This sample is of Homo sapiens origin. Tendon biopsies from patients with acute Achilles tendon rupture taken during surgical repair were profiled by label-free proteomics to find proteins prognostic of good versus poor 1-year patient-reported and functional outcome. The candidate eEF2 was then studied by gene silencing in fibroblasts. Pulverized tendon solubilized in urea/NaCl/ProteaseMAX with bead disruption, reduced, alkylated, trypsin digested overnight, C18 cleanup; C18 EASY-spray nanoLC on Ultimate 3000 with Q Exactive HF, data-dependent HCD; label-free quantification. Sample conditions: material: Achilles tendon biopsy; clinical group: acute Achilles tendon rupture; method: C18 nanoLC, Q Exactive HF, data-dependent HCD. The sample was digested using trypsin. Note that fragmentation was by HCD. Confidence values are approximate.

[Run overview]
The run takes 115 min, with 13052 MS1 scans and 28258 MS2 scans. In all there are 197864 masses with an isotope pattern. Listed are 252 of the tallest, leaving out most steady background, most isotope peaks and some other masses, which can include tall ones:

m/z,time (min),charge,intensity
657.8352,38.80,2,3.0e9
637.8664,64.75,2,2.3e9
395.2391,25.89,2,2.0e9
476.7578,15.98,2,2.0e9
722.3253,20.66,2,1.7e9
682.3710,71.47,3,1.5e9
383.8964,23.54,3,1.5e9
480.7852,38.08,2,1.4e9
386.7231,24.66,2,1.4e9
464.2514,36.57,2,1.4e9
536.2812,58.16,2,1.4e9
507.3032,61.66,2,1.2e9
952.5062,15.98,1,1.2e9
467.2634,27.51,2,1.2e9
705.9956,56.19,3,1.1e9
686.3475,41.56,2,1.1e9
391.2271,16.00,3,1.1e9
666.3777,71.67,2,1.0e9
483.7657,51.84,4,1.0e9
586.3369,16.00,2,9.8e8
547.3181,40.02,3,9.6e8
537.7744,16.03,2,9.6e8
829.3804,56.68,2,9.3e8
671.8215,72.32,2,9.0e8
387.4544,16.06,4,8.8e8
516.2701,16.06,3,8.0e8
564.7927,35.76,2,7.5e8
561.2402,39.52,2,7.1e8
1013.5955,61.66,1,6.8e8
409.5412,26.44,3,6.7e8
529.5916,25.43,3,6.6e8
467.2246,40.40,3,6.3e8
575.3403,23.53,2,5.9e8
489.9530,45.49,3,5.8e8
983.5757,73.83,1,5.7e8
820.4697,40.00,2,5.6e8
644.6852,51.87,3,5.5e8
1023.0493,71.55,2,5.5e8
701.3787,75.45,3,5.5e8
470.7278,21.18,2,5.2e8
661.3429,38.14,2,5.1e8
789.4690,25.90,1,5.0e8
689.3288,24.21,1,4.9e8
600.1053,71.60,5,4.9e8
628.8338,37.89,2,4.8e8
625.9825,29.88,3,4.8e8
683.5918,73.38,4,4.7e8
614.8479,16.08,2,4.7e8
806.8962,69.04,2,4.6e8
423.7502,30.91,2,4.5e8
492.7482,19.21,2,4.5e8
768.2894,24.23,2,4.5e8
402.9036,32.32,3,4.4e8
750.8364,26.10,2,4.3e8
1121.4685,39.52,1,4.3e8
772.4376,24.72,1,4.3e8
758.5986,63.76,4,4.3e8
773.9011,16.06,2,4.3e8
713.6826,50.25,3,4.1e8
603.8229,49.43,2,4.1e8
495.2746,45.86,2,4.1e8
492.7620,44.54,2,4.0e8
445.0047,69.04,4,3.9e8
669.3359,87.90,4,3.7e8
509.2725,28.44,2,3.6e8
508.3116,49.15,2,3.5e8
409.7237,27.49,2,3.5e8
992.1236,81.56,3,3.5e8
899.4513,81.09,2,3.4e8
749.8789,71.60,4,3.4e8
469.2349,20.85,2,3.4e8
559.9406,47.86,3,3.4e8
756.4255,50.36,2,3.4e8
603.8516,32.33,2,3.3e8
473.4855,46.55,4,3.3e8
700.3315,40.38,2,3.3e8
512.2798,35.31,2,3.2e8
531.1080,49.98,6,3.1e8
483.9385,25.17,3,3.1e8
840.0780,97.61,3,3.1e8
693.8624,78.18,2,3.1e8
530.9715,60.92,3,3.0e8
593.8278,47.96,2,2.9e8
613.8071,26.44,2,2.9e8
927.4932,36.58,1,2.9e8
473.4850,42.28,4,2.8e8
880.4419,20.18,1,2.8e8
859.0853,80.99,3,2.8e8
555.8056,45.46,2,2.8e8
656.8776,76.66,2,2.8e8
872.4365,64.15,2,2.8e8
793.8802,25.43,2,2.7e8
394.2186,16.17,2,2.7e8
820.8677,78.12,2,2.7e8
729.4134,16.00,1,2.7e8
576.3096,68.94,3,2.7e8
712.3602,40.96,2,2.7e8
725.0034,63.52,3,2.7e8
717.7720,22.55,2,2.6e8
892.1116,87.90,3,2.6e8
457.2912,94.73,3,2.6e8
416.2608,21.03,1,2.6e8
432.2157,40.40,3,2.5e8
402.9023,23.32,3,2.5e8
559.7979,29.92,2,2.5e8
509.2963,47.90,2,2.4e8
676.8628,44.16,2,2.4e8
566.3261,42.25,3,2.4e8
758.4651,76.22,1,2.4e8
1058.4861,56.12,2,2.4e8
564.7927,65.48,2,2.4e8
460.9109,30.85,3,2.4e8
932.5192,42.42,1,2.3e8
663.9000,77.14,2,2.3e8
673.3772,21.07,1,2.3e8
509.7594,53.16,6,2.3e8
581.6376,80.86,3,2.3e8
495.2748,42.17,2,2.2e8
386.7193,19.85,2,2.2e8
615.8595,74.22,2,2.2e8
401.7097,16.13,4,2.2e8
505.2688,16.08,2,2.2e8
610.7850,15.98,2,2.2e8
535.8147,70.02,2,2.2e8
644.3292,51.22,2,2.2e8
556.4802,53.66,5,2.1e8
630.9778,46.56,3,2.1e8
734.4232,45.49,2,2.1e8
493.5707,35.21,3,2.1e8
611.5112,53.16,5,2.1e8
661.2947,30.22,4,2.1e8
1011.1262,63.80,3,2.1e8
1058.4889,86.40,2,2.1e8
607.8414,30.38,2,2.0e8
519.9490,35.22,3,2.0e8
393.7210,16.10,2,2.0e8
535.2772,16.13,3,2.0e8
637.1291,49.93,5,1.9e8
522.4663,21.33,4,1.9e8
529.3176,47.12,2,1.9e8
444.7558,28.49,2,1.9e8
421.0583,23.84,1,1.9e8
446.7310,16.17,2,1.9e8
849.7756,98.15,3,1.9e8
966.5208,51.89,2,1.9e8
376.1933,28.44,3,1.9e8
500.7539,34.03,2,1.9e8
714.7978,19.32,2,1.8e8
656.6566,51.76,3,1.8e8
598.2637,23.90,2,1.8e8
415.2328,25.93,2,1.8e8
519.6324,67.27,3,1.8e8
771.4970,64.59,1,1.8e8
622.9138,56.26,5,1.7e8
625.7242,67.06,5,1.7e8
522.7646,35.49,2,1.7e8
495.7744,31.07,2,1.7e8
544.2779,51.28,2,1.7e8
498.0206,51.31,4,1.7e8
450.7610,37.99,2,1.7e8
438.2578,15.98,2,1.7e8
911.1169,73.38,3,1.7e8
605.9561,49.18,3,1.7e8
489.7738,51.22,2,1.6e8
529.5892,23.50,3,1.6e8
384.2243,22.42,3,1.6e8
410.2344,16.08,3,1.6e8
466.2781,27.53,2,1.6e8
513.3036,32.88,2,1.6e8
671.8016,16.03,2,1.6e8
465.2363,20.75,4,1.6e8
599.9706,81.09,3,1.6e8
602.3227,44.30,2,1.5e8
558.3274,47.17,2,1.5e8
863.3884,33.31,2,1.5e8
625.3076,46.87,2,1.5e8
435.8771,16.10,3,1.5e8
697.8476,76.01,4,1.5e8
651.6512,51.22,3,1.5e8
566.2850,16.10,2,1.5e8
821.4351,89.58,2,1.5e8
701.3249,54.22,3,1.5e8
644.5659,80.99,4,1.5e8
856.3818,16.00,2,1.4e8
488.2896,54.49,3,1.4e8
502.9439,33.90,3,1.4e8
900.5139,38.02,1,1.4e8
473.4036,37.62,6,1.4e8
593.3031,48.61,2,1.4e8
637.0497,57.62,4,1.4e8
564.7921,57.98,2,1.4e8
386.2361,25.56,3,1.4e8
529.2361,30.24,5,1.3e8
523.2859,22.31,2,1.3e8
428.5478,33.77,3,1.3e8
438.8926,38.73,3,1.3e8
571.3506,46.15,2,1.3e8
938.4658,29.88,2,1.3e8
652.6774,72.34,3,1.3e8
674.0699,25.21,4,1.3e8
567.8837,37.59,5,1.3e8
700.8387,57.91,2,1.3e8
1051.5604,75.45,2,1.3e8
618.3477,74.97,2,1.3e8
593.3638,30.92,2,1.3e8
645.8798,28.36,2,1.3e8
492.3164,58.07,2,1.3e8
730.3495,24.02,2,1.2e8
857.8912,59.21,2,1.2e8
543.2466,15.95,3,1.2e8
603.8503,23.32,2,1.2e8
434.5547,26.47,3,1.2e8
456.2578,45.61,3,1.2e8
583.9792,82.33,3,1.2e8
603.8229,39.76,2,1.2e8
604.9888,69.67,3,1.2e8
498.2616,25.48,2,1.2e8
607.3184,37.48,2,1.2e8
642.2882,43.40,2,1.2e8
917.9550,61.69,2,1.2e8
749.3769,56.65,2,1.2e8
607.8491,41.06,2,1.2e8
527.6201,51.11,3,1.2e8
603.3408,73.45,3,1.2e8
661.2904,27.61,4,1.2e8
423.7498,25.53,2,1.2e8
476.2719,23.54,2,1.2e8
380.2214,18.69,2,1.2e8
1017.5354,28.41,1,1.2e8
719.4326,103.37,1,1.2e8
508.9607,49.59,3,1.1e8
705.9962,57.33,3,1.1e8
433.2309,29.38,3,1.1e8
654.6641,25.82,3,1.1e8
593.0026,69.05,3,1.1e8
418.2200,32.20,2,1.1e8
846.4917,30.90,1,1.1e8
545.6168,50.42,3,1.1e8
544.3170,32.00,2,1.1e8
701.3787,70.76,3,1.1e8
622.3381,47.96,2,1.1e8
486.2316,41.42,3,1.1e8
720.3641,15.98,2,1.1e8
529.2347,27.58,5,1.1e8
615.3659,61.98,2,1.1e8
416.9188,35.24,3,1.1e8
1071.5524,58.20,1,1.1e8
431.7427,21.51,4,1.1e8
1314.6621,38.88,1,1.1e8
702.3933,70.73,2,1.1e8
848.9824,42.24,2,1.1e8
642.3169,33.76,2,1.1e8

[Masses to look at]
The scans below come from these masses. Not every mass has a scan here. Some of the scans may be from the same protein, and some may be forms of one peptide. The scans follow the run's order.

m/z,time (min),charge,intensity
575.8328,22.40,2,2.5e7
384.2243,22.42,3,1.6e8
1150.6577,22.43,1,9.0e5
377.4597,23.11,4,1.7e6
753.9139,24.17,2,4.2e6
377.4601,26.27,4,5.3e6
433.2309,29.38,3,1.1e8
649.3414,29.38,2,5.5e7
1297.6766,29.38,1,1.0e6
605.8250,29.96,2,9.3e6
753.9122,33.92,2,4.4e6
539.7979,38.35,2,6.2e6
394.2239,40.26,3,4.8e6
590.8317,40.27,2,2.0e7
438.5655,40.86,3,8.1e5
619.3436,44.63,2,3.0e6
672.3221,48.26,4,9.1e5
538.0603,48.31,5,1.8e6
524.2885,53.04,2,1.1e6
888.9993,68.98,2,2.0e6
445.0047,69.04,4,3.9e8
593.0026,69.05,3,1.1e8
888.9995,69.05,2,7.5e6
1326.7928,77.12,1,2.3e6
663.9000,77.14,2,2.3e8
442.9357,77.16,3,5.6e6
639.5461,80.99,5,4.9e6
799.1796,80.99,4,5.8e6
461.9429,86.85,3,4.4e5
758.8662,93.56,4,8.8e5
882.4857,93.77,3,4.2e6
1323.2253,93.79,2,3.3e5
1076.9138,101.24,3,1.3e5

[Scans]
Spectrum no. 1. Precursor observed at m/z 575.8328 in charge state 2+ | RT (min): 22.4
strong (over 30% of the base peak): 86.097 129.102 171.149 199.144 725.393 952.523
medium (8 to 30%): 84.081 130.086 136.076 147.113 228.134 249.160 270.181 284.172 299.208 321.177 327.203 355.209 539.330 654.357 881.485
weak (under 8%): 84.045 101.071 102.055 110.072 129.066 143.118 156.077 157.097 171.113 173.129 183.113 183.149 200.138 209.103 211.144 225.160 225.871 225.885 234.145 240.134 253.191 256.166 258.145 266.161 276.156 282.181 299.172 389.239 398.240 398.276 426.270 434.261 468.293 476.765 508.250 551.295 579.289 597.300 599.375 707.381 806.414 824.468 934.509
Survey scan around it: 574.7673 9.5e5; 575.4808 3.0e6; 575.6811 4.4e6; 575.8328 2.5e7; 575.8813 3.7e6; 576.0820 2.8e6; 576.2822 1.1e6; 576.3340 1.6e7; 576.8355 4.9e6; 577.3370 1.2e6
What each peak is:
m/z 147.113: y1
m/z 284.172: y2
m/z 355.209: y3
m/z 468.293: y4
m/z 539.330: y5
m/z 654.357: y6
m/z 725.393: y7
m/z 824.468: y8
m/z 881.485: y9
m/z 952.523: y10
m/z 476.765: y10++
m/z 199.144: b2
m/z 270.181: b3
m/z 327.203: b4
m/z 426.270: b5
m/z 129.102: y1-H2O
m/z 130.086: y1-NH3
m/z 266.161: y2-H2O
m/z 171.149: a2
m/z 299.208: a4
m/z 398.276: a5
m/z 101.071: int(AG-CO)
m/z 129.066: int(AG)
m/z 143.118: int(VA-CO)
m/z 157.097: int(GV)
m/z 171.113: int(VA)
m/z 209.103: int(AH)
m/z 228.134: int(VAG)
m/z 256.166: int(ALA)
m/z 299.172: int(AGVA)
m/z 84.081: immonium K-NH3
m/z 86.097: immonium L/I
m/z 110.072: immonium H
First choice: VVAGVAN[Deamidated]ALAHK
Match probability: 0.99
Source protein: Hemoglobin subunit beta (HBB, P68871) (or a close relative)

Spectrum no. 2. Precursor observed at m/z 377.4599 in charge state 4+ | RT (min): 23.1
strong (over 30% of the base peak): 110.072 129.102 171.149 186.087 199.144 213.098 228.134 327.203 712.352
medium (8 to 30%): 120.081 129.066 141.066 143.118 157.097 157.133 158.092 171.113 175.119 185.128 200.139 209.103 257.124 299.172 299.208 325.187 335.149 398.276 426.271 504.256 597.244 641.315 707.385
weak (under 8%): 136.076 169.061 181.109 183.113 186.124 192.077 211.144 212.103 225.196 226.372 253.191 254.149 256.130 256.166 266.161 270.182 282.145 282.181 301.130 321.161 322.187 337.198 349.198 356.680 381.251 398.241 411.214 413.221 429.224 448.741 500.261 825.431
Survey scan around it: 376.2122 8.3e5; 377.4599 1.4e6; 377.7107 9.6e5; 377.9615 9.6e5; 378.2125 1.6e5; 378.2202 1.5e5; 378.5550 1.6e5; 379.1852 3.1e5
Relative to scan 1, the neutral mass is about 356.16 Da heavier. Recurring here: scan 1's b2, b3, b4 and b5.
What each peak is:
m/z 213.098: y1
m/z 504.256: y3
m/z 641.315: y4
m/z 321.161: y4++
m/z 712.352: y5
m/z 356.680: y5++
m/z 825.431: y6
m/z 413.221: y6++
m/z 448.741: y7++
m/z 199.144: b2
m/z 270.182: b3
m/z 327.203: b4
m/z 426.271: b5
m/z 171.149: a2
m/z 299.208: a4
m/z 398.276: a5
m/z 129.066: int(AG)
m/z 129.102: int(GV-CO)
m/z 143.118: int(VA-CO)
m/z 157.097: int(GV)
m/z 157.133: int(AL-CO)
m/z 158.092: int(AN-CO)
m/z 171.113: int(VA)
m/z 181.109: int(AH-CO)
m/z 185.128: int(AL)
m/z 186.087: int(AN)
m/z 209.103: int(AH)
m/z 228.134: int(VAG)
m/z 256.166: int(ALA)
m/z 257.124: int(ANA)
m/z 266.161: int(HK)
m/z 299.172: int(NAL)
m/z 322.187: int(LAH)
m/z 337.198: int(AHK)
m/z 429.224: int(HKY)
m/z 500.261: int(AHKY)
m/z 110.072: immonium H
m/z 136.076: immonium Y
First choice: VVAGVANALAHKYH[Carbamidomethyl]
Match probability: 0.65
Could also be: VVAGVANALAHK[Carbamidomethyl]YH (prob. 0.05)
Source protein: Hemoglobin subunit beta (HBB, P68871) (or a close relative), if the peptide is right

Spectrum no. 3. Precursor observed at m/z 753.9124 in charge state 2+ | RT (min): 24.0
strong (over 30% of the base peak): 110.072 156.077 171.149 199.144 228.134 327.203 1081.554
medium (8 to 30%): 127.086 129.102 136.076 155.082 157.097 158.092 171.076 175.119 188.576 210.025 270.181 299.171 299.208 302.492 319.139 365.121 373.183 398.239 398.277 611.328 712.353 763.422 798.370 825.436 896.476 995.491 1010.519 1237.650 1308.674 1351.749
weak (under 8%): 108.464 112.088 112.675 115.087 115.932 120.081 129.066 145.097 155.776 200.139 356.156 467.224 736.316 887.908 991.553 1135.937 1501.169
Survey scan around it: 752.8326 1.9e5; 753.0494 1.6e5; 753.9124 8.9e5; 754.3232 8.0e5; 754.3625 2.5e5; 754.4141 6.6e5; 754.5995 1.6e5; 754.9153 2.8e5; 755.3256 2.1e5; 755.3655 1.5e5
Against scan 1, this peptide measures about 356.16 Da heavier. The peaks in common include scan 1's b2, b3 and b4. Shifted by that mass: scan 1's y6 to 1010.519 (y8 here), y7 to 1081.554 (y9 here), y9 to 1237.650 (y11 here), y10 to 1308.674 (y12 here).
What each peak is:
m/z 156.077: y1
m/z 319.139: y2
m/z 712.353: y5
m/z 825.436: y6
m/z 896.476: y7
m/z 1010.519: y8
m/z 1081.554: y9
m/z 1237.650: y11
m/z 1308.674: y12
m/z 199.144: b2
m/z 270.181: b3
m/z 327.203: b4
m/z 1351.749: b13
m/z 171.149: a2
m/z 299.208: a4
m/z 129.066: int(AG)
m/z 129.102: int(GV-CO)
m/z 157.097: int(GV)
m/z 228.134: int(VAG)
m/z 299.171: int(NAL)
m/z 110.072: immonium H
m/z 136.076: immonium Y
First choice: VVAGVANALAH[Carbamidomethyl]KYH
Match probability: 0.50
Could also be: VVAGVANALAHK[Carbamidomethyl]YH (prob. 0.25)
Source protein: Hemoglobin subunit beta (HBB, P68871) (or a close relative), if the peptide is right

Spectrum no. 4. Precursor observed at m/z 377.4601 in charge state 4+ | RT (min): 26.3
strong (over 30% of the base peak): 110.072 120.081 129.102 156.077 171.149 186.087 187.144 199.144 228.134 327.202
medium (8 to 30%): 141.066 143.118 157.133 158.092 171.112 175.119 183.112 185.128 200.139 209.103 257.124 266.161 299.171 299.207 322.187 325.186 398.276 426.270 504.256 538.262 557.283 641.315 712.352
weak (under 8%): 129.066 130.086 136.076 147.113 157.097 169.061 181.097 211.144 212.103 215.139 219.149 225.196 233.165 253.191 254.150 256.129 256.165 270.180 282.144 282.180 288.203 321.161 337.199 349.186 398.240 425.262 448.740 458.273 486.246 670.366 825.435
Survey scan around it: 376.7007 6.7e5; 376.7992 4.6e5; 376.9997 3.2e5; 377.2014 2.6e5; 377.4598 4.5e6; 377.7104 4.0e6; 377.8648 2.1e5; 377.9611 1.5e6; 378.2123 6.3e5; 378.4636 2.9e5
Compared with scan 1, the neutral mass is about 356.16 Da heavier. Shared peaks include that scan's b2, b3, b4 and b5.
What each peak is:
m/z 156.077: y1
m/z 504.256: y3
m/z 641.315: y4
m/z 321.161: y4++
m/z 712.352: y5
m/z 825.435: y6
m/z 448.740: y7++
m/z 199.144: b2
m/z 270.180: b3
m/z 327.202: b4
m/z 426.270: b5
m/z 486.246: y3-H2O
m/z 171.149: a2
m/z 299.207: a4
m/z 398.276: a5
m/z 129.066: int(AG)
m/z 129.102: int(GV-CO)
m/z 143.118: int(VA-CO)
m/z 157.097: int(GV)
m/z 157.133: int(AL-CO)
m/z 158.092: int(AN-CO)
m/z 171.112: int(VA)
m/z 185.128: int(AL)
m/z 186.087: int(AN)
m/z 209.103: int(AH)
m/z 228.134: int(VAG)
m/z 256.165: int(ALA)
m/z 257.124: int(ANA)
m/z 299.171: int(NAL)
m/z 322.187: int(LAH)
m/z 349.186: int(K[Carbamidomethyl]Y)
m/z 557.283: int(AHK[Carbamidomethyl]Y)
m/z 110.072: immonium H
m/z 136.076: immonium Y
First choice: VVAGVANALAHK[Carbamidomethyl]YH
Match probability: 0.65
Source protein: Hemoglobin subunit beta (HBB, P68871) (or a close relative), if the peptide is right

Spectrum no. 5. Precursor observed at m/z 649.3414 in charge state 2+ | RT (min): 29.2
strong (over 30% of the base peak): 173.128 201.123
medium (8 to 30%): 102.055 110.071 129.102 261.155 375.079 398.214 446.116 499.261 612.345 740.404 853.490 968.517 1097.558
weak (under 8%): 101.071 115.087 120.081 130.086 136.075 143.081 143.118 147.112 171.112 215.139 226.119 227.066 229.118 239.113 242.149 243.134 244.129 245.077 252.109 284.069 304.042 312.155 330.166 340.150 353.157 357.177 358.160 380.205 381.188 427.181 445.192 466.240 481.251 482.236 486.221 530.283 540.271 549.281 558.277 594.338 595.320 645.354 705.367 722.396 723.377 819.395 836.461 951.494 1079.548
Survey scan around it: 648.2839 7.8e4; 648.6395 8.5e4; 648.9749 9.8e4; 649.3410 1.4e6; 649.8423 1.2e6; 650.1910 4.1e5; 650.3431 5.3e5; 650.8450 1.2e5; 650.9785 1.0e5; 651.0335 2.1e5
What each peak is:
m/z 147.112: y1
m/z 261.155: y2
m/z 398.214: y3
m/z 499.261: y4
m/z 612.345: y5
m/z 740.404: y6
m/z 853.490: y7
m/z 968.517: y8
m/z 1097.558: y9
m/z 549.281: y9++
m/z 201.123: b2
m/z 330.166: b3
m/z 445.192: b4
m/z 558.277: b5
m/z 129.102: y1-H2O
m/z 130.086: y1-NH3
m/z 244.129: y2-NH3
m/z 380.205: y3-H2O
m/z 381.188: y3-NH3
m/z 481.251: y4-H2O
m/z 482.236: y4-NH3
m/z 594.338: y5-H2O
m/z 595.320: y5-NH3
m/z 722.396: y6-H2O
m/z 723.377: y6-NH3
m/z 836.461: y7-NH3
m/z 951.494: y8-NH3
m/z 1079.548: y9-H2O
m/z 312.155: b3-H2O
m/z 427.181: b4-H2O
m/z 540.271: b5-H2O
m/z 173.128: a2
m/z 530.283: a5
m/z 215.139: int(LT)
m/z 227.066: int(ED-H2O)
m/z 229.118: int(DL)
m/z 239.113: int(TH)
m/z 242.149: int(LQ)
m/z 243.134: int(LE)
m/z 245.077: int(ED)
m/z 252.109: int(HN)
m/z 340.150: int(LED-H2O)
m/z 353.157: int(THN)
m/z 357.177: int(DLQ)
m/z 358.160: int(LED)
m/z 466.240: int(LTHN)
m/z 486.221: int(EDLQ)
m/z 101.071: immonium Q
m/z 102.055: immonium E
m/z 110.071: immonium H
First choice: SLEDLQLTHNK
Match probability: 0.99
Source protein: Lumican (LUM, P51884)

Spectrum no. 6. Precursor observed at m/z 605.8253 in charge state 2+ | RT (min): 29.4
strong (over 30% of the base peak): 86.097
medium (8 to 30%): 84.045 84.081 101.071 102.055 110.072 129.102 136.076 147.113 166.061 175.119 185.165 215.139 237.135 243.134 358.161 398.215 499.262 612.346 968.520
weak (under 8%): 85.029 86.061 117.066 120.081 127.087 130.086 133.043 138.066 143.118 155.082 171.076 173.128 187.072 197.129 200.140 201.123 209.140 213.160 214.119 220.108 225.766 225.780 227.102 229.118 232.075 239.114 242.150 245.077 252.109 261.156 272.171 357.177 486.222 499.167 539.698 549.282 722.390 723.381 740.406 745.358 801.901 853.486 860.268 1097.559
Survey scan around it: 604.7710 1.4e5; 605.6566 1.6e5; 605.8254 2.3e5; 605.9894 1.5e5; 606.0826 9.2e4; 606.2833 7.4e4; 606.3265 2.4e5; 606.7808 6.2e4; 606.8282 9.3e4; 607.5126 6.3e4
Compared with scan 5, this peptide measures about 87.03 Da lighter. Shared peaks include that scan's y3, y4, y5, y6, y7, y8, y9 and y9++. Shifted by that mass: scan 5's b3 to 243.134 (b2 here), b4 to 358.161 (b3 here).
What each peak is:
m/z 147.113: y1
m/z 261.156: y2
m/z 398.215: y3
m/z 499.262: y4
m/z 612.346: y5
m/z 740.406: y6
m/z 853.486: y7
m/z 968.520: y8
m/z 1097.559: y9
m/z 549.282: y9++
m/z 243.134: b2
m/z 358.161: b3
m/z 129.102: y1-H2O
m/z 130.086: y1-NH3
m/z 722.390: y6-H2O
m/z 723.381: y6-NH3
m/z 215.139: a2
m/z 201.123: int(DL-CO)
m/z 229.118: int(DL)
m/z 239.114: int(TH)
m/z 242.150: int(LQ)
m/z 245.077: int(ED)
m/z 252.109: int(HN)
m/z 357.177: int(DLQ)
m/z 486.222: int(EDLQ)
m/z 84.045: immonium E-H2O
m/z 84.081: immonium K-NH3
m/z 86.097: immonium L/I
m/z 101.071: immonium Q
m/z 102.055: immonium E
m/z 110.072: immonium H
First choice: LEDLQLTHNK
Match probability: 0.99
Source protein: Lumican (LUM, P51884)

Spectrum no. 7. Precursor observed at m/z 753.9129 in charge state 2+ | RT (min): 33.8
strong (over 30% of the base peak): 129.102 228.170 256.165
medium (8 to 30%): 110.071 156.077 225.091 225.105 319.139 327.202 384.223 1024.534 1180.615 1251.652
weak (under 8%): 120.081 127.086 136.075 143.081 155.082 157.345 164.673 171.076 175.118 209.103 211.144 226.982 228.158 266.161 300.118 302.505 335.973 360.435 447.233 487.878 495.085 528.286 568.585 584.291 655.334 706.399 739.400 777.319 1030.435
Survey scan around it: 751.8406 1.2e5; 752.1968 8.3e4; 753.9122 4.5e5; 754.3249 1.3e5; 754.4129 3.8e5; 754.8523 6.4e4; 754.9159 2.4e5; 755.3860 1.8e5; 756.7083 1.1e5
What each peak is:
m/z 156.077: y1
m/z 319.139: y2
m/z 447.233: y3
m/z 584.291: y4
m/z 655.334: y5
m/z 1024.534: y9
m/z 1180.615: y11
m/z 1251.652: y12
m/z 256.165: b2
m/z 327.202: b3
m/z 384.223: b4
m/z 739.400: b8
m/z 129.102: a1
m/z 228.170: a2
m/z 209.103: int(AH)
m/z 266.161: int(HK)
m/z 110.071: immonium H
m/z 136.075: immonium Y
First choice: [Carbamidomethyl]-VVAGVANALAHKYH
Match probability: 0.70
Source protein: Hemoglobin subunit beta (HBB, P68871) (or a close relative), if the peptide is right

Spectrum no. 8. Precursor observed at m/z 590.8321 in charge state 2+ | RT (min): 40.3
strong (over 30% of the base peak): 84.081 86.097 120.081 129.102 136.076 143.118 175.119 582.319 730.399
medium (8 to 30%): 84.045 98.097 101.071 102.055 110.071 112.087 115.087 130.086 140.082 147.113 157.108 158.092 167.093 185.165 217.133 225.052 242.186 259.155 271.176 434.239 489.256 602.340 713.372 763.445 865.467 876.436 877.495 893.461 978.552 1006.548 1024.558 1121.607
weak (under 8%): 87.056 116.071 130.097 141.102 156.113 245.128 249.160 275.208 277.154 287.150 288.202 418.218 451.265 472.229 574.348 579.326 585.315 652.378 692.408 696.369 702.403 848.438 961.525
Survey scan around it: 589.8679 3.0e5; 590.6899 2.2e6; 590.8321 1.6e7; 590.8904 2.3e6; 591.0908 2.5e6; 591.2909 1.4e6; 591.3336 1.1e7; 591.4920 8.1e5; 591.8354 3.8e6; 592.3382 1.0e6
What each peak is:
m/z 175.119: y1
m/z 288.202: y2
m/z 451.265: y3
m/z 579.326: y4
m/z 692.408: y5
m/z 763.445: y6
m/z 877.495: y7
m/z 1024.558: y8
m/z 418.218: b3
m/z 489.256: b4
m/z 602.340: b5
m/z 730.399: b6
m/z 893.461: b7
m/z 1006.548: b8
m/z 157.108: y1-H2O
m/z 158.092: y1-NH3
m/z 271.176: y2-NH3
m/z 434.239: y3-NH3
m/z 287.150: b2-NH3
m/z 472.229: b4-NH3
m/z 585.315: b5-NH3
m/z 713.372: b6-NH3
m/z 876.436: b7-NH3
m/z 574.348: a5
m/z 702.403: a6
m/z 865.467: a7
m/z 978.552: a8
m/z 582.319: precursor-NH3++
m/z 249.160: int(YL-CO)
m/z 277.154: int(YL)
m/z 84.045: immonium Q-NH3
m/z 86.097: immonium L/I
m/z 87.056: immonium N
m/z 101.071: immonium Q
m/z 112.087: immonium R-NH3
m/z 120.081: immonium F
m/z 136.076: immonium Y
First choice: RFNALQYLR
Match probability: 0.99
Source protein: Lumican (LUM, P51884)

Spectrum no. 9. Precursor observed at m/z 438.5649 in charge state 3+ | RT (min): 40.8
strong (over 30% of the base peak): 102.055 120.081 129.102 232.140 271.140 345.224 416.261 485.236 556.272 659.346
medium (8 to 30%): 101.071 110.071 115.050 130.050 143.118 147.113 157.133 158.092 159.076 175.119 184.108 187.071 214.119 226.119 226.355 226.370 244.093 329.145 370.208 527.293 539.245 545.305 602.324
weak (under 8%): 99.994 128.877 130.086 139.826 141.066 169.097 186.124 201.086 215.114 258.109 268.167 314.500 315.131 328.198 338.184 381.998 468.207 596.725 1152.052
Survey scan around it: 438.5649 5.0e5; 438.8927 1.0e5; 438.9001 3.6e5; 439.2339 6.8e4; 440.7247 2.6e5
What each peak is:
m/z 175.119: y1
m/z 232.140: y2
m/z 345.224: y3
m/z 416.261: y4
m/z 545.305: y5
m/z 602.324: y6
m/z 659.346: y7
m/z 271.140: b2
m/z 370.208: b3
m/z 485.236: b4
m/z 556.272: b5
m/z 158.092: y1-NH3
m/z 215.114: y2-NH3
m/z 328.198: y3-NH3
m/z 527.293: y5-H2O
m/z 468.207: b4-NH3
m/z 539.245: b5-NH3
m/z 129.102: a1
m/z 115.050: int(GG)
m/z 159.076: int(DA-CO)
m/z 186.124: int(NV-CO)
m/z 187.071: int(DA)
m/z 201.086: int(EA)
m/z 214.119: int(NV)
m/z 244.093: int(GGE)
m/z 258.109: int(GEA)
m/z 315.131: int(GGEA)
m/z 329.145: int(NVD)
m/z 102.055: immonium E
First choice: [Carbamidomethyl]-VNVDAVGGEALGR
Match probability: 0.75
Source protein: Hemoglobin subunit delta (HBD, P02042) (or a close relative), if the peptide is right

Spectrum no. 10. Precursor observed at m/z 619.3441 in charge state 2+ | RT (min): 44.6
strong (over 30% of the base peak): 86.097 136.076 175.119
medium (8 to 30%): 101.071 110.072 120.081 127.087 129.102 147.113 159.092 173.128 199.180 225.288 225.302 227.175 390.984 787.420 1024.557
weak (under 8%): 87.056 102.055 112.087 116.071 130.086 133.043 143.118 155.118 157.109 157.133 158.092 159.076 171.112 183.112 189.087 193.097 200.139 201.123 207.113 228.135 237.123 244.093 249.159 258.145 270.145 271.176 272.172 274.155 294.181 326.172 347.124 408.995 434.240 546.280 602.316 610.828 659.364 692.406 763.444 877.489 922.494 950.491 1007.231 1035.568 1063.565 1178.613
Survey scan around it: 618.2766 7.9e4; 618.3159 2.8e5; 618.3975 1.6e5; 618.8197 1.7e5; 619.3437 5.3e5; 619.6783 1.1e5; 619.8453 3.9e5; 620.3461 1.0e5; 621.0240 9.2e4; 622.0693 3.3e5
Compared with scan 8, the neutral mass is about 57.02 Da heavier. The peaks in common include scan 8's y1, y5, y6, y7 and y8. Moved by the same mass: that scan's b4 to 546.280, b5 to 659.364, b6 to 787.420, b7 to 950.491, b8 to 1063.565.
What each peak is:
m/z 175.119: y1
m/z 692.406: y5
m/z 763.444: y6
m/z 877.489: y7
m/z 1024.557: y8
m/z 546.280: b4
m/z 659.364: b5
m/z 787.420: b6
m/z 950.491: b7
m/z 1063.565: b8
m/z 157.109: y1-H2O
m/z 158.092: y1-NH3
m/z 271.176: y2-NH3
m/z 434.240: y3-NH3
m/z 922.494: a7
m/z 1035.568: a8
m/z 610.828: precursor-NH3++
m/z 86.097: immonium L/I
m/z 87.056: immonium N
m/z 101.071: immonium Q
m/z 112.087: immonium R-NH3
m/z 120.081: immonium F
m/z 136.076: immonium Y
First choice: [Carbamidomethyl]-RFNALQYLR
Match probability: 0.70
Source protein: Lumican (LUM, P51884), if the peptide is right

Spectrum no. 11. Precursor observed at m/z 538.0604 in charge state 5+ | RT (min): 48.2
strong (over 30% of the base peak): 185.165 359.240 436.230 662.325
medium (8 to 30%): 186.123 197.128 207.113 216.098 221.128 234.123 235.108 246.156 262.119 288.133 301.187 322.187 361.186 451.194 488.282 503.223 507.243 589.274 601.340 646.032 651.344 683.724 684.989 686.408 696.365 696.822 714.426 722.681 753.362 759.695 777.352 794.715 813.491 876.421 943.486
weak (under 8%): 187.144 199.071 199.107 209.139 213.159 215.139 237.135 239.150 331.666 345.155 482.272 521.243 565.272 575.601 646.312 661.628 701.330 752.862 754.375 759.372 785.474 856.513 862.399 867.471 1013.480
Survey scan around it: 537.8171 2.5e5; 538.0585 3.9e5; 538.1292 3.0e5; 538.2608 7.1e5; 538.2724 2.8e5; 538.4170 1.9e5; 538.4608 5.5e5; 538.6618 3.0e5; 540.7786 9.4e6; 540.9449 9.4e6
What each peak is:
m/z 322.187: y2
m/z 436.230: y3
m/z 565.272: y4
m/z 662.325: y5
m/z 331.666: y5++
m/z 777.352: y6
m/z 876.421: y7
m/z 1013.480: y8
m/z 507.243: y8++
m/z 862.399: y13++
m/z 684.989: y16+++
m/z 722.681: y17+++
m/z 288.133: b3-H2O
m/z 503.223: b5-H2O
First choice: GTFSQLSELH[Carbamidomethyl]C[Carbamidomethyl]DKLHVDPENFR
Match probability: 0.20
Could also be: GTFSQLSELHC[Carbamidomethyl]DK[Carbamidomethyl]LHVDPENFR (prob. 0.10); [Carbamidomethyl]-GTFSQLSELHC[Carbamidomethyl]DKLHVDPENFR (prob. 0.05)
Source protein: Hemoglobin subunit delta (HBD, P02042) (or a close relative), if the peptide is right

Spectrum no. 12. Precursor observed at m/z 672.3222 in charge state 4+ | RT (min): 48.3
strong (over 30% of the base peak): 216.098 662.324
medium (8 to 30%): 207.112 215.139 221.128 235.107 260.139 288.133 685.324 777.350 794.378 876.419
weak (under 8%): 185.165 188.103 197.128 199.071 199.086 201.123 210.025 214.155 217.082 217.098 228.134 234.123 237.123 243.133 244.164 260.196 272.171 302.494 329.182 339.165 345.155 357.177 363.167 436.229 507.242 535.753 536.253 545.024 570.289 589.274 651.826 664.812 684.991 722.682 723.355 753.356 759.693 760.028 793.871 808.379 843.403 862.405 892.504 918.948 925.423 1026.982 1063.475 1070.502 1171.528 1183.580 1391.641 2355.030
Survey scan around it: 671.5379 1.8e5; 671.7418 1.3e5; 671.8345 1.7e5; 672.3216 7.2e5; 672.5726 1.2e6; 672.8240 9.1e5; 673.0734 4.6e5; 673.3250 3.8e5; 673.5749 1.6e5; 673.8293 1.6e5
What each peak is:
m/z 436.229: y3
m/z 662.324: y5
m/z 777.350: y6
m/z 876.419: y7
m/z 1070.502: y8
m/z 535.753: y8++
m/z 1183.580: y9
m/z 793.871: y12++
m/z 862.405: y13++
m/z 918.948: y14++
m/z 1026.982: y16++
m/z 684.991: y16+++
m/z 722.682: y17+++
m/z 794.378: y19+++
m/z 843.403: y20+++
m/z 288.133: b3-H2O
m/z 188.103: int(SQ-CO)
m/z 199.071: int(SE-H2O)
m/z 201.123: int(LS)
m/z 207.112: int(FS-CO)
m/z 215.139: int(EL-CO)
m/z 216.098: int(SQ)
m/z 217.082: int(SE)
m/z 217.098: int(FS-H2O)
m/z 235.107: int(FS)
m/z 243.133: int(EL)
m/z 329.182: int(SQL)
m/z 345.155: int(FSQ-H2O)
m/z 363.167: int(FSQ)
m/z 536.253: y8++ iso1
First choice: GTFSQLSELHC[Carbamidomethyl]DKLH[Carbamidomethyl]VDPENFR
Match probability: 0.90
Source protein: Hemoglobin subunit delta (HBD, P02042) (or a close relative)

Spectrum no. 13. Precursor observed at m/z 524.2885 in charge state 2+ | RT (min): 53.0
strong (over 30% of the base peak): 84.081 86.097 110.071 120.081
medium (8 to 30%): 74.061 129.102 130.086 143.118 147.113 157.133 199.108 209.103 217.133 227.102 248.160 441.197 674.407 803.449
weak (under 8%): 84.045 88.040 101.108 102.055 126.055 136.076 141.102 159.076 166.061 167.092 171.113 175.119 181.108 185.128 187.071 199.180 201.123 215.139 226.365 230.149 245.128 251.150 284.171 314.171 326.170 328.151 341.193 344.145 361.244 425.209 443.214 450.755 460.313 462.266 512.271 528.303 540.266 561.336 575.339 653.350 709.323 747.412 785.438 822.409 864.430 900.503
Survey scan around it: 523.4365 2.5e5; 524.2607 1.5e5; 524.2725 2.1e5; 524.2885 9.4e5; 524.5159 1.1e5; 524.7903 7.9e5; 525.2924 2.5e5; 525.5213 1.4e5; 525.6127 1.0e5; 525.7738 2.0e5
What each peak is:
m/z 147.113: y1
m/z 248.160: y2
m/z 361.244: y3
m/z 460.313: y4
m/z 575.339: y5
m/z 674.407: y6
m/z 803.449: y7
m/z 900.503: y8
m/z 450.755: y8++
m/z 245.128: b2
m/z 129.102: y1-H2O
m/z 130.086: y1-NH3
m/z 230.149: y2-H2O
m/z 785.438: y7-H2O
m/z 217.133: a2
m/z 199.108: int(PE-CO)
m/z 215.139: int(LT)
m/z 227.102: int(PE)
m/z 314.171: int(VDV)
m/z 326.170: int(PEV)
m/z 344.145: int(EVD)
m/z 441.197: int(PEVD)
m/z 443.214: int(EVDV)
m/z 540.266: int(PEVDV)
m/z 653.350: int(PEVDVL)
m/z 74.061: immonium T
m/z 84.045: immonium E-H2O
m/z 84.081: immonium K-NH3
m/z 86.097: immonium L/I
m/z 88.040: immonium D
m/z 101.108: immonium K
m/z 102.055: immonium E
m/z 120.081: immonium F
First choice: FPEVDVLTK
Match probability: 0.99
Source protein: Apolipoprotein B-100 (APOB, P04114)

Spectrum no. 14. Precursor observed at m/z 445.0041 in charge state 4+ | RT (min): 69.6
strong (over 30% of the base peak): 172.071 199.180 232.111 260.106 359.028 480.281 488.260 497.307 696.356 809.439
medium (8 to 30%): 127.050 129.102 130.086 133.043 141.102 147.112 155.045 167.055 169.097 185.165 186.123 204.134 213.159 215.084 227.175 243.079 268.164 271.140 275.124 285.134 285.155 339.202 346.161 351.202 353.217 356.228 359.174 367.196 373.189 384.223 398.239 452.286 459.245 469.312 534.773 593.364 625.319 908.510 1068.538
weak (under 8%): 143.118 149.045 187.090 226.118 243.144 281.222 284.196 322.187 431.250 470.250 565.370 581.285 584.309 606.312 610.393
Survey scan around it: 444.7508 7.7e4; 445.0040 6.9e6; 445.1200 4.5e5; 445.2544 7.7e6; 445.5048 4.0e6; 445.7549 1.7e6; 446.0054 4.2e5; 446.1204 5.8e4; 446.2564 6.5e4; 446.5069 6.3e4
What each peak is:
m/z 147.112: y1
m/z 204.134: y2
m/z 351.202: y3
m/z 488.260: y4
m/z 625.319: y5
m/z 696.356: y6
m/z 809.439: y7
m/z 908.510: y8
m/z 1068.538: y9
m/z 534.773: y9++
m/z 584.309: y10++
m/z 227.175: b2
m/z 284.196: b3
m/z 398.239: b4
m/z 497.307: b5
m/z 610.393: b6
m/z 129.102: y1-H2O
m/z 130.086: y1-NH3
m/z 186.123: y2-H2O
m/z 470.250: y4-H2O
m/z 480.281: b5-NH3
m/z 593.364: b6-NH3
m/z 199.180: a2
m/z 469.312: a5
m/z 271.140: int(GNV)
m/z 285.155: int(LGN)
m/z 322.187: int(LAH)
m/z 346.161: int(AHH)
m/z 359.174: int(VC[Carbamidomethyl]V)
m/z 373.189: int(LVC[Carbamidomethyl])
m/z 384.223: int(LGNV)
m/z 459.245: int(LAHH)
m/z 133.043: immonium C(cam)
First choice: LLGNVLVC[Carbamidomethyl]VLAHHFGK
Match probability: 0.99
Source protein: Hemoglobin subunit beta (HBB, P68871) (or a close relative)

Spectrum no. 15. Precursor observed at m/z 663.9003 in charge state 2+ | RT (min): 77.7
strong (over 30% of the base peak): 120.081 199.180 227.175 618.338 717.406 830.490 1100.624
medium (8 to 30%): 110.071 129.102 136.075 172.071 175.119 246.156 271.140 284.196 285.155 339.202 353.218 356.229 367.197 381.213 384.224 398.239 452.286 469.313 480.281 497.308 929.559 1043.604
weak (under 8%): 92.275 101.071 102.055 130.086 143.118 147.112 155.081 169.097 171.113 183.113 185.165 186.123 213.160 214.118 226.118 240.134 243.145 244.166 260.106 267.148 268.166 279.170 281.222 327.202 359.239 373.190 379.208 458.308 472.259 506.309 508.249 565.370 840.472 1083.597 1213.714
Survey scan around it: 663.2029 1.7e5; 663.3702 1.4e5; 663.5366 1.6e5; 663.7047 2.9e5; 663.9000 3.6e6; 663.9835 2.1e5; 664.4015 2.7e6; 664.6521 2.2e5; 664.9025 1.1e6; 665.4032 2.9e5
What each peak is:
m/z 175.119: y1
m/z 246.156: y2
m/z 359.239: y3
m/z 458.308: y4
m/z 618.338: y5
m/z 717.406: y6
m/z 830.490: y7
m/z 929.559: y8
m/z 1043.604: y9
m/z 1100.624: y10
m/z 1213.714: y11
m/z 227.175: b2
m/z 284.196: b3
m/z 398.239: b4
m/z 497.308: b5
m/z 1083.597: y10-NH3
m/z 381.213: b4-NH3
m/z 480.281: b5-NH3
m/z 199.180: a2
m/z 469.313: a5
m/z 143.118: int(LG-CO)
m/z 171.113: int(LG)
m/z 172.071: int(GN)
m/z 185.165: int(VL-CO)
m/z 186.123: int(NV-CO)
m/z 213.160: int(VL)
m/z 214.118: int(NV)
m/z 260.106: int(VC[Carbamidomethyl])
m/z 271.140: int(GNV)
m/z 285.155: int(LGN)
m/z 327.202: int(NVL)
m/z 373.190: int(LVC[Carbamidomethyl])
m/z 384.224: int(LGNV)
m/z 472.259: int(VLVC[Carbamidomethyl])
First choice: LLGNVLVC[Carbamidomethyl]VLAR
Match probability: 0.99
Source protein: Hemoglobin subunit delta (HBD, P02042) (or a close relative)

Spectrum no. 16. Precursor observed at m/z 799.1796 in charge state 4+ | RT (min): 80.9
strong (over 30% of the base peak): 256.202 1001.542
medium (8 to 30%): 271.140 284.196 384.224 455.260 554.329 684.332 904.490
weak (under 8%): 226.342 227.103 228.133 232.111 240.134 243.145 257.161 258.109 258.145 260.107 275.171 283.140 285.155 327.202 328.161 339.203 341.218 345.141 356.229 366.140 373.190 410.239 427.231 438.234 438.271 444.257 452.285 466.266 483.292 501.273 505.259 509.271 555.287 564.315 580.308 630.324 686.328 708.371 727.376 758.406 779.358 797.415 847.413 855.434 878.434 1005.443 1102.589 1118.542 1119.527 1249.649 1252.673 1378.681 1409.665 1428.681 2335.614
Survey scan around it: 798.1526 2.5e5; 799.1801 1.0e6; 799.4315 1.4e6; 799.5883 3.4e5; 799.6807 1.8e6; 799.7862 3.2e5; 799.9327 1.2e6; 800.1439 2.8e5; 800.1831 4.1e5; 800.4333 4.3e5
What each peak is:
m/z 275.171: y2
m/z 438.234: y3
m/z 509.271: y4
m/z 580.308: y5
m/z 708.371: y6
m/z 904.490: y8
m/z 1001.542: y9
m/z 501.273: y9++
m/z 1102.589: y10
m/z 1249.649: y11
m/z 284.196: b2
m/z 341.218: b3
m/z 455.260: b4
m/z 554.329: b5
m/z 257.161: y2-H2O
m/z 258.145: y2-NH3
m/z 256.202: a2
m/z 228.133: int(VQ)
m/z 232.111: int(VC[Carbamidomethyl]-CO)
m/z 260.107: int(VC[Carbamidomethyl])
m/z 271.140: int(GNV)
m/z 285.155: int(LGN)
m/z 327.202: int(NVL)
m/z 373.190: int(LVC[Carbamidomethyl])
m/z 384.224: int(LGNV)
m/z 564.315: int(PPVQAA)
m/z 630.324: int(PVQAAY)
First choice: [Carbamidomethyl]-LLGNVLVC[Carbamidomethyl]VLAHHFGKEFTPPVQAAYQK
Match probability: 0.70
Source protein: Hemoglobin subunit beta (HBB, P68871) (or a close relative), if the peptide is right

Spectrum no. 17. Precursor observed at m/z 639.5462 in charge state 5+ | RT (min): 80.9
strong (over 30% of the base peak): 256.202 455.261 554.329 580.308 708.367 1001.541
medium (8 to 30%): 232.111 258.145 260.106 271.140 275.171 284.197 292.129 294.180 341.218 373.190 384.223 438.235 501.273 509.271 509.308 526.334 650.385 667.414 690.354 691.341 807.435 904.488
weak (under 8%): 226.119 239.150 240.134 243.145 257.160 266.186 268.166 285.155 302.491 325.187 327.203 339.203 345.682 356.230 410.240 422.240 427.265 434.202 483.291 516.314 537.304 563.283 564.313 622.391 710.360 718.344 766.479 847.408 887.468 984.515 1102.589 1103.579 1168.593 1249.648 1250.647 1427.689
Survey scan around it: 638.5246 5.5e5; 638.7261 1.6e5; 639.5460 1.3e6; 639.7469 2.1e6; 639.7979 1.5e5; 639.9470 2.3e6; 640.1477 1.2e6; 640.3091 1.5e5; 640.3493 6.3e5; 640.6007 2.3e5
What each peak is:
m/z 275.171: y2
m/z 438.235: y3
m/z 509.271: y4
m/z 580.308: y5
m/z 708.367: y6
m/z 807.435: y7
m/z 904.488: y8
m/z 1001.541: y9
m/z 501.273: y9++
m/z 1102.589: y10
m/z 1249.648: y11
m/z 284.197: b2
m/z 341.218: b3
m/z 455.261: b4
m/z 554.329: b5
m/z 667.414: b6
m/z 766.479: b7
m/z 257.160: y2-H2O
m/z 258.145: y2-NH3
m/z 563.283: y5-NH3
m/z 691.341: y6-NH3
m/z 887.468: y8-NH3
m/z 984.515: y9-NH3
m/z 266.186: b2-H2O
m/z 537.304: b5-NH3
m/z 650.385: b6-NH3
m/z 256.202: a2
m/z 427.265: a4
m/z 526.334: a5
m/z 232.111: int(VC[Carbamidomethyl]-CO)
m/z 260.106: int(VC[Carbamidomethyl])
m/z 271.140: int(GNV)
m/z 285.155: int(LGN)
m/z 292.129: int(YQ)
m/z 294.180: int(PPV)
m/z 325.187: int(PVQ)
m/z 327.203: int(NVL)
m/z 373.190: int(LVC[Carbamidomethyl])
m/z 384.223: int(LGNV)
m/z 422.240: int(PPVQ)
m/z 434.202: int(QAAY)
m/z 564.313: int(PPVQAA)
m/z 1250.647: y11 iso1
First choice: [Carbamidomethyl]-LLGNVLVC[Carbamidomethyl]VLAHHFGKEFTPPVQAAYQK
Match probability: 0.75
Source protein: Hemoglobin subunit beta (HBB, P68871) (or a close relative), if the peptide is right

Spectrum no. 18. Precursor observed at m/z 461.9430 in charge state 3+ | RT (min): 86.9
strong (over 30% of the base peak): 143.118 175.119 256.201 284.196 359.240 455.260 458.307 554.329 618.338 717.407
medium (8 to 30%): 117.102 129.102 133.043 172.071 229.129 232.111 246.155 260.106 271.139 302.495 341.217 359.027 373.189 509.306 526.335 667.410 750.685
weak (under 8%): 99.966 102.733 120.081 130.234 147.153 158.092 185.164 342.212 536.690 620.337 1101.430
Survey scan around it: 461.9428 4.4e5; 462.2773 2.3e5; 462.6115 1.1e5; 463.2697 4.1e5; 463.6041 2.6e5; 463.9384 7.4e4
Compared with scan 15, this peptide measures about 57.02 Da heavier. The peaks in common include that scan's y1, y2, y3, y4, y5 and y6. Shifted by that mass: that scan's b2 to 284.196, b3 to 341.217, b4 to 455.260, b5 to 554.329.
What each peak is:
m/z 175.119: y1
m/z 246.155: y2
m/z 359.240: y3
m/z 458.307: y4
m/z 618.338: y5
m/z 717.407: y6
m/z 284.196: b2
m/z 341.217: b3
m/z 455.260: b4
m/z 554.329: b5
m/z 667.410: b6
m/z 158.092: y1-NH3
m/z 229.129: y2-NH3
m/z 342.212: y3-NH3
m/z 143.118: a1
m/z 256.201: a2
m/z 526.335: a5
m/z 172.071: int(GN)
m/z 232.111: int(VC[Carbamidomethyl]-CO)
m/z 260.106: int(VC[Carbamidomethyl])
m/z 271.139: int(GNV)
m/z 373.189: int(LVC[Carbamidomethyl])
m/z 133.043: immonium C(cam)
First choice: [Carbamidomethyl]-LLGNVLVC[Carbamidomethyl]VLAR
Match probability: 0.75
Source protein: Hemoglobin subunit delta (HBD, P02042) (or a close relative), if the peptide is right

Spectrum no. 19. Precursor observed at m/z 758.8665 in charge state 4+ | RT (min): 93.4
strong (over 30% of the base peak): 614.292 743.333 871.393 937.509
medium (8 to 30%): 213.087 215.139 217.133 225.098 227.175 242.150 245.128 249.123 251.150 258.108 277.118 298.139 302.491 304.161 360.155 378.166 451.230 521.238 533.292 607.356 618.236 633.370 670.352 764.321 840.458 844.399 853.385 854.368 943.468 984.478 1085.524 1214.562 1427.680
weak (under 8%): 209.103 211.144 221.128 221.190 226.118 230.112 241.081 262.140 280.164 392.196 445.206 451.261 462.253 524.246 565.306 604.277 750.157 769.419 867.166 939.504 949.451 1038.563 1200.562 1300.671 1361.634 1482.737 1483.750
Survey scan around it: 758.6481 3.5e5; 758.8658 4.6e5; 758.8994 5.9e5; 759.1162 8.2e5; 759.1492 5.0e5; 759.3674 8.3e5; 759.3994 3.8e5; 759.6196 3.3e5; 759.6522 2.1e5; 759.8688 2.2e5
What each peak is:
m/z 304.161: y2
m/z 451.230: y3
m/z 226.118: y3++
m/z 614.292: y4
m/z 743.333: y5
m/z 871.393: y6
m/z 984.478: y7
m/z 1085.524: y8
m/z 1214.562: y9
m/z 1361.634: y10
m/z 521.238: b4
m/z 764.321: b6
m/z 1200.562: b10
m/z 1427.680: b12
m/z 853.385: y6-H2O
m/z 854.368: y6-NH3
m/z 211.144: int(LP)
m/z 215.139: int(TL)
m/z 217.133: int(PF-CO)
m/z 225.098: int(HS)
m/z 230.112: int(QE-CO)
m/z 242.150: int(LQ)
m/z 245.128: int(PF)
m/z 249.123: int(FE-CO)
m/z 258.108: int(QE)
m/z 277.118: int(FE)
m/z 360.155: int(FET-H2O)
m/z 378.166: int(FET)
m/z 392.196: int(PFF)
First choice: YDKNQDVHSINLPFFETLQEYFER
Match probability: 0.99
Source protein: Apolipoprotein B-100 (APOB, P04114)

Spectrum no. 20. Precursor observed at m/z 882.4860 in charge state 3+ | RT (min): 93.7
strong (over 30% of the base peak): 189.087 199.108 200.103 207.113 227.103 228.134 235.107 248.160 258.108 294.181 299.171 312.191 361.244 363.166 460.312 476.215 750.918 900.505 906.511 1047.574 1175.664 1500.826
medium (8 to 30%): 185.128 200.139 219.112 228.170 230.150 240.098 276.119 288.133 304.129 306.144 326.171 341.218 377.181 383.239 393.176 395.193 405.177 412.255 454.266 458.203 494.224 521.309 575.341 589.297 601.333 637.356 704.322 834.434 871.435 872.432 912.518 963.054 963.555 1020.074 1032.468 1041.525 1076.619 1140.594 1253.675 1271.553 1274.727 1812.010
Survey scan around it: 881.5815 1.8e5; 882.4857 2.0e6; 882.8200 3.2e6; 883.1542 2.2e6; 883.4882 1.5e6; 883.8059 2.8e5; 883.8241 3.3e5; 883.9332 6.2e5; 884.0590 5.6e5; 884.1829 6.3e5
Compared with scan 13, the neutral mass is about 1597.87 Da heavier. The peaks in common include that scan's y2, y3, y4, y5 and y8.
What each peak is:
m/z 248.160: y2
m/z 361.244: y3
m/z 460.312: y4
m/z 575.341: y5
m/z 900.505: y8
m/z 1047.574: y9
m/z 1175.664: y10
m/z 1274.727: y11
m/z 1500.826: y13
m/z 750.918: y13++
m/z 1812.010: y16
m/z 906.511: y16++
m/z 963.054: y17++
m/z 1020.074: y18++
m/z 1076.619: y19++
m/z 189.087: b2
m/z 276.119: b3
m/z 494.224: b5
m/z 834.434: b8
m/z 230.150: y2-H2O
m/z 258.108: b3-H2O
m/z 405.177: b4-H2O
m/z 476.215: b5-H2O
m/z 589.297: b6-H2O
m/z 704.322: b7-NH3
m/z 185.128: int(AL)
m/z 199.108: int(PT)
m/z 200.139: int(LN-CO)
m/z 207.113: int(SF-CO)
m/z 219.112: int(FA)
m/z 227.103: int(PE)
m/z 228.134: int(LN)
m/z 228.170: int(VK)
m/z 235.107: int(SF)
m/z 288.133: int(SFA-H2O)
m/z 294.181: int(LPT-H2O)
m/z 299.171: int(ALN)
m/z 306.144: int(SFA)
m/z 312.191: int(LPT)
m/z 326.171: int(PEV)
m/z 341.218: int(LNL)
m/z 393.176: int(SSFA)
m/z 412.255: int(ALNL)
m/z 454.266: int(PEVK)
m/z 601.333: int(PEVKF)
m/z 637.356: int(PTLPEV)
m/z 963.555: y17++ iso1
First choice: TSSFALNLPTLPEVKFPEVDVLTK
Match probability: 0.99
Source protein: Apolipoprotein B-100 (APOB, P04114)

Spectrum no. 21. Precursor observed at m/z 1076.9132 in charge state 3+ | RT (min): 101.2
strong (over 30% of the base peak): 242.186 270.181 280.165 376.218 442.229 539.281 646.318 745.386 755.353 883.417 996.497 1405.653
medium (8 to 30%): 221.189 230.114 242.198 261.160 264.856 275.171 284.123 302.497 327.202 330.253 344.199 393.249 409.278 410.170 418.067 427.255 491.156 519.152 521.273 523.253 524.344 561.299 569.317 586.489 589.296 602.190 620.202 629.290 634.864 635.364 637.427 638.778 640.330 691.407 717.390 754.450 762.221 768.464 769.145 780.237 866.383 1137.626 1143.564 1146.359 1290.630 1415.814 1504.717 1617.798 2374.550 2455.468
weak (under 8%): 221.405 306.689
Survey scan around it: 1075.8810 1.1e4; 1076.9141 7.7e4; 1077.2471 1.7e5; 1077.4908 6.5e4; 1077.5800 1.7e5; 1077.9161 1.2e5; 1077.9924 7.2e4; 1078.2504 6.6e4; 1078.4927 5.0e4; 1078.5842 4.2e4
What each peak is:
m/z 275.171: y2
m/z 376.218: y3
m/z 539.281: y4
m/z 640.330: y5
m/z 755.353: y6
m/z 883.417: y7
m/z 996.497: y8
m/z 1143.564: y9
m/z 1290.630: y10
m/z 1405.653: y11
m/z 1504.717: y12
m/z 1617.798: y13
m/z 270.181: b2
m/z 327.202: b3
m/z 442.229: b4
m/z 589.296: b5
m/z 646.318: b6
m/z 745.386: b7
m/z 521.273: y4-H2O
m/z 866.383: y7-NH3
m/z 242.186: a2
m/z 561.299: a5
m/z 717.390: a7
m/z 230.114: int(TQ)
m/z 261.160: int(FI)
m/z 344.199: int(IMV)
m/z 410.170: int(DFF)
m/z 427.255: int(VLVD)
m/z 523.253: int(DFFI)
m/z 524.344: int(PISIL)
m/z 637.427: int(PISILI)
First choice: [Carbamidomethyl]-VIGDFGVPISILIMVLVDFFIQDTYTQK
Match probability: 0.75
Source protein: Band 3 anion transport protein (SLC4A1, P02730), if the peptide is right

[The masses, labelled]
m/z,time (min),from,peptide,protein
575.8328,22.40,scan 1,VVAGVAN[Deamidated]ALAHK,HBB (or a close relative)
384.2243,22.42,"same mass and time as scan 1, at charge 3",VVAGVAN[Deamidated]ALAHK,HBB (or a close relative)
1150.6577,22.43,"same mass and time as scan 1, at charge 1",VVAGVAN[Deamidated]ALAHK,HBB (or a close relative)
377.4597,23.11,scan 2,VVAGVANALAHKYH[Carbamidomethyl] (uncertain),"HBB (or a close relative), if the peptide is right"
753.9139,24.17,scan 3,VVAGVANALAH[Carbamidomethyl]KYH (uncertain),"HBB (or a close relative), if the peptide is right"
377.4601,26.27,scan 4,VVAGVANALAHK[Carbamidomethyl]YH (uncertain),"HBB (or a close relative), if the peptide is right"
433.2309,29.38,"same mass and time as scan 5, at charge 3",SLEDLQLTHNK,LUM
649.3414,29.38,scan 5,SLEDLQLTHNK,LUM
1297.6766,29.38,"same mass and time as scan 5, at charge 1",SLEDLQLTHNK,LUM
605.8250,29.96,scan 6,LEDLQLTHNK,LUM
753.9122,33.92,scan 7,[Carbamidomethyl]-VVAGVANALAHKYH (uncertain),"HBB (or a close relative), if the peptide is right"
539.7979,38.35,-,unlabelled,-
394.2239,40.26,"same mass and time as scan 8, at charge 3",RFNALQYLR,LUM
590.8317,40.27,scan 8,RFNALQYLR,LUM
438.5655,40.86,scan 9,[Carbamidomethyl]-VNVDAVGGEALGR (uncertain),"HBD (or a close relative), if the peptide is right"
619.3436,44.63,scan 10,[Carbamidomethyl]-RFNALQYLR (uncertain),"LUM, if the peptide is right"
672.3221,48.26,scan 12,GTFSQLSELHC[Carbamidomethyl]DKLH[Carbamidomethyl]VDPENFR,HBD (or a close relative)
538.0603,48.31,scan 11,GTFSQLSELH[Carbamidomethyl]C[Carbamidomethyl]DKLHVDPENFR (only a guess),"HBD (or a close relative), if the peptide is right"
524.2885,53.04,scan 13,FPEVDVLTK,APOB
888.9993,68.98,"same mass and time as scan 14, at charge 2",LLGNVLVC[Carbamidomethyl]VLAHHFGK,HBB (or a close relative)
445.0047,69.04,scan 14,LLGNVLVC[Carbamidomethyl]VLAHHFGK,HBB (or a close relative)
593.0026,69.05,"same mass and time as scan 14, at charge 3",LLGNVLVC[Carbamidomethyl]VLAHHFGK,HBB (or a close relative)
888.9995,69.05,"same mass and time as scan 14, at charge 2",LLGNVLVC[Carbamidomethyl]VLAHHFGK,HBB (or a close relative)
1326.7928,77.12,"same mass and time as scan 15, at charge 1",LLGNVLVC[Carbamidomethyl]VLAR,HBD (or a close relative)
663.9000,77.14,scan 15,LLGNVLVC[Carbamidomethyl]VLAR,HBD (or a close relative)
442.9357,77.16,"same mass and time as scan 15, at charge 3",LLGNVLVC[Carbamidomethyl]VLAR,HBD (or a close relative)
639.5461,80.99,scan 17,[Carbamidomethyl]-LLGNVLVC[Carbamidomethyl]VLAHHFGKEFTPPVQAAYQK (uncertain),"HBB (or a close relative), if the peptide is right"
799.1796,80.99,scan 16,[Carbamidomethyl]-LLGNVLVC[Carbamidomethyl]VLAHHFGKEFTPPVQAAYQK (uncertain),"HBB (or a close relative), if the peptide is right"
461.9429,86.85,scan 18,[Carbamidomethyl]-LLGNVLVC[Carbamidomethyl]VLAR (uncertain),"HBD (or a close relative), if the peptide is right"
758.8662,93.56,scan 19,YDKNQDVHSINLPFFETLQEYFER,APOB
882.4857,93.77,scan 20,TSSFALNLPTLPEVKFPEVDVLTK,APOB
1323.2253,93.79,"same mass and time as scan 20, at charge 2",TSSFALNLPTLPEVKFPEVDVLTK,APOB
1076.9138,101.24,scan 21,[Carbamidomethyl]-VIGDFGVPISILIMVLVDFFIQDTYTQK (uncertain),"SLC4A1, if the peptide is right"

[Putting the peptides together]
- Scans 1 and 14: 2 peptides of Hemoglobin subunit beta (HBB, P68871). These scans cover residues 106-121 and 134-145 of its 147 residues. 1 of the peptides could also come from a close relative. Scans 2, 3, 4, 7, 16 and 17 may belong here too.
- Scans 5, 6 and 8: 3 peptides of Lumican (LUM, P51884). These scans cover residues 138-148 and 227-235 of its 338 residues. Scan 10 may belong here too.
- Scans 12 and 15: 2 peptides of Hemoglobin subunit delta (HBD, P02042). These scans cover residues 84-117 of its 147 residues. Scans 9, 11 and 18 may belong here too.
- Scans 13, 19 and 20: 3 peptides of Apolipoprotein B-100 (APOB, P04114). These scans cover residues 2060-2083 and 3776-3799 of its 4563 residues.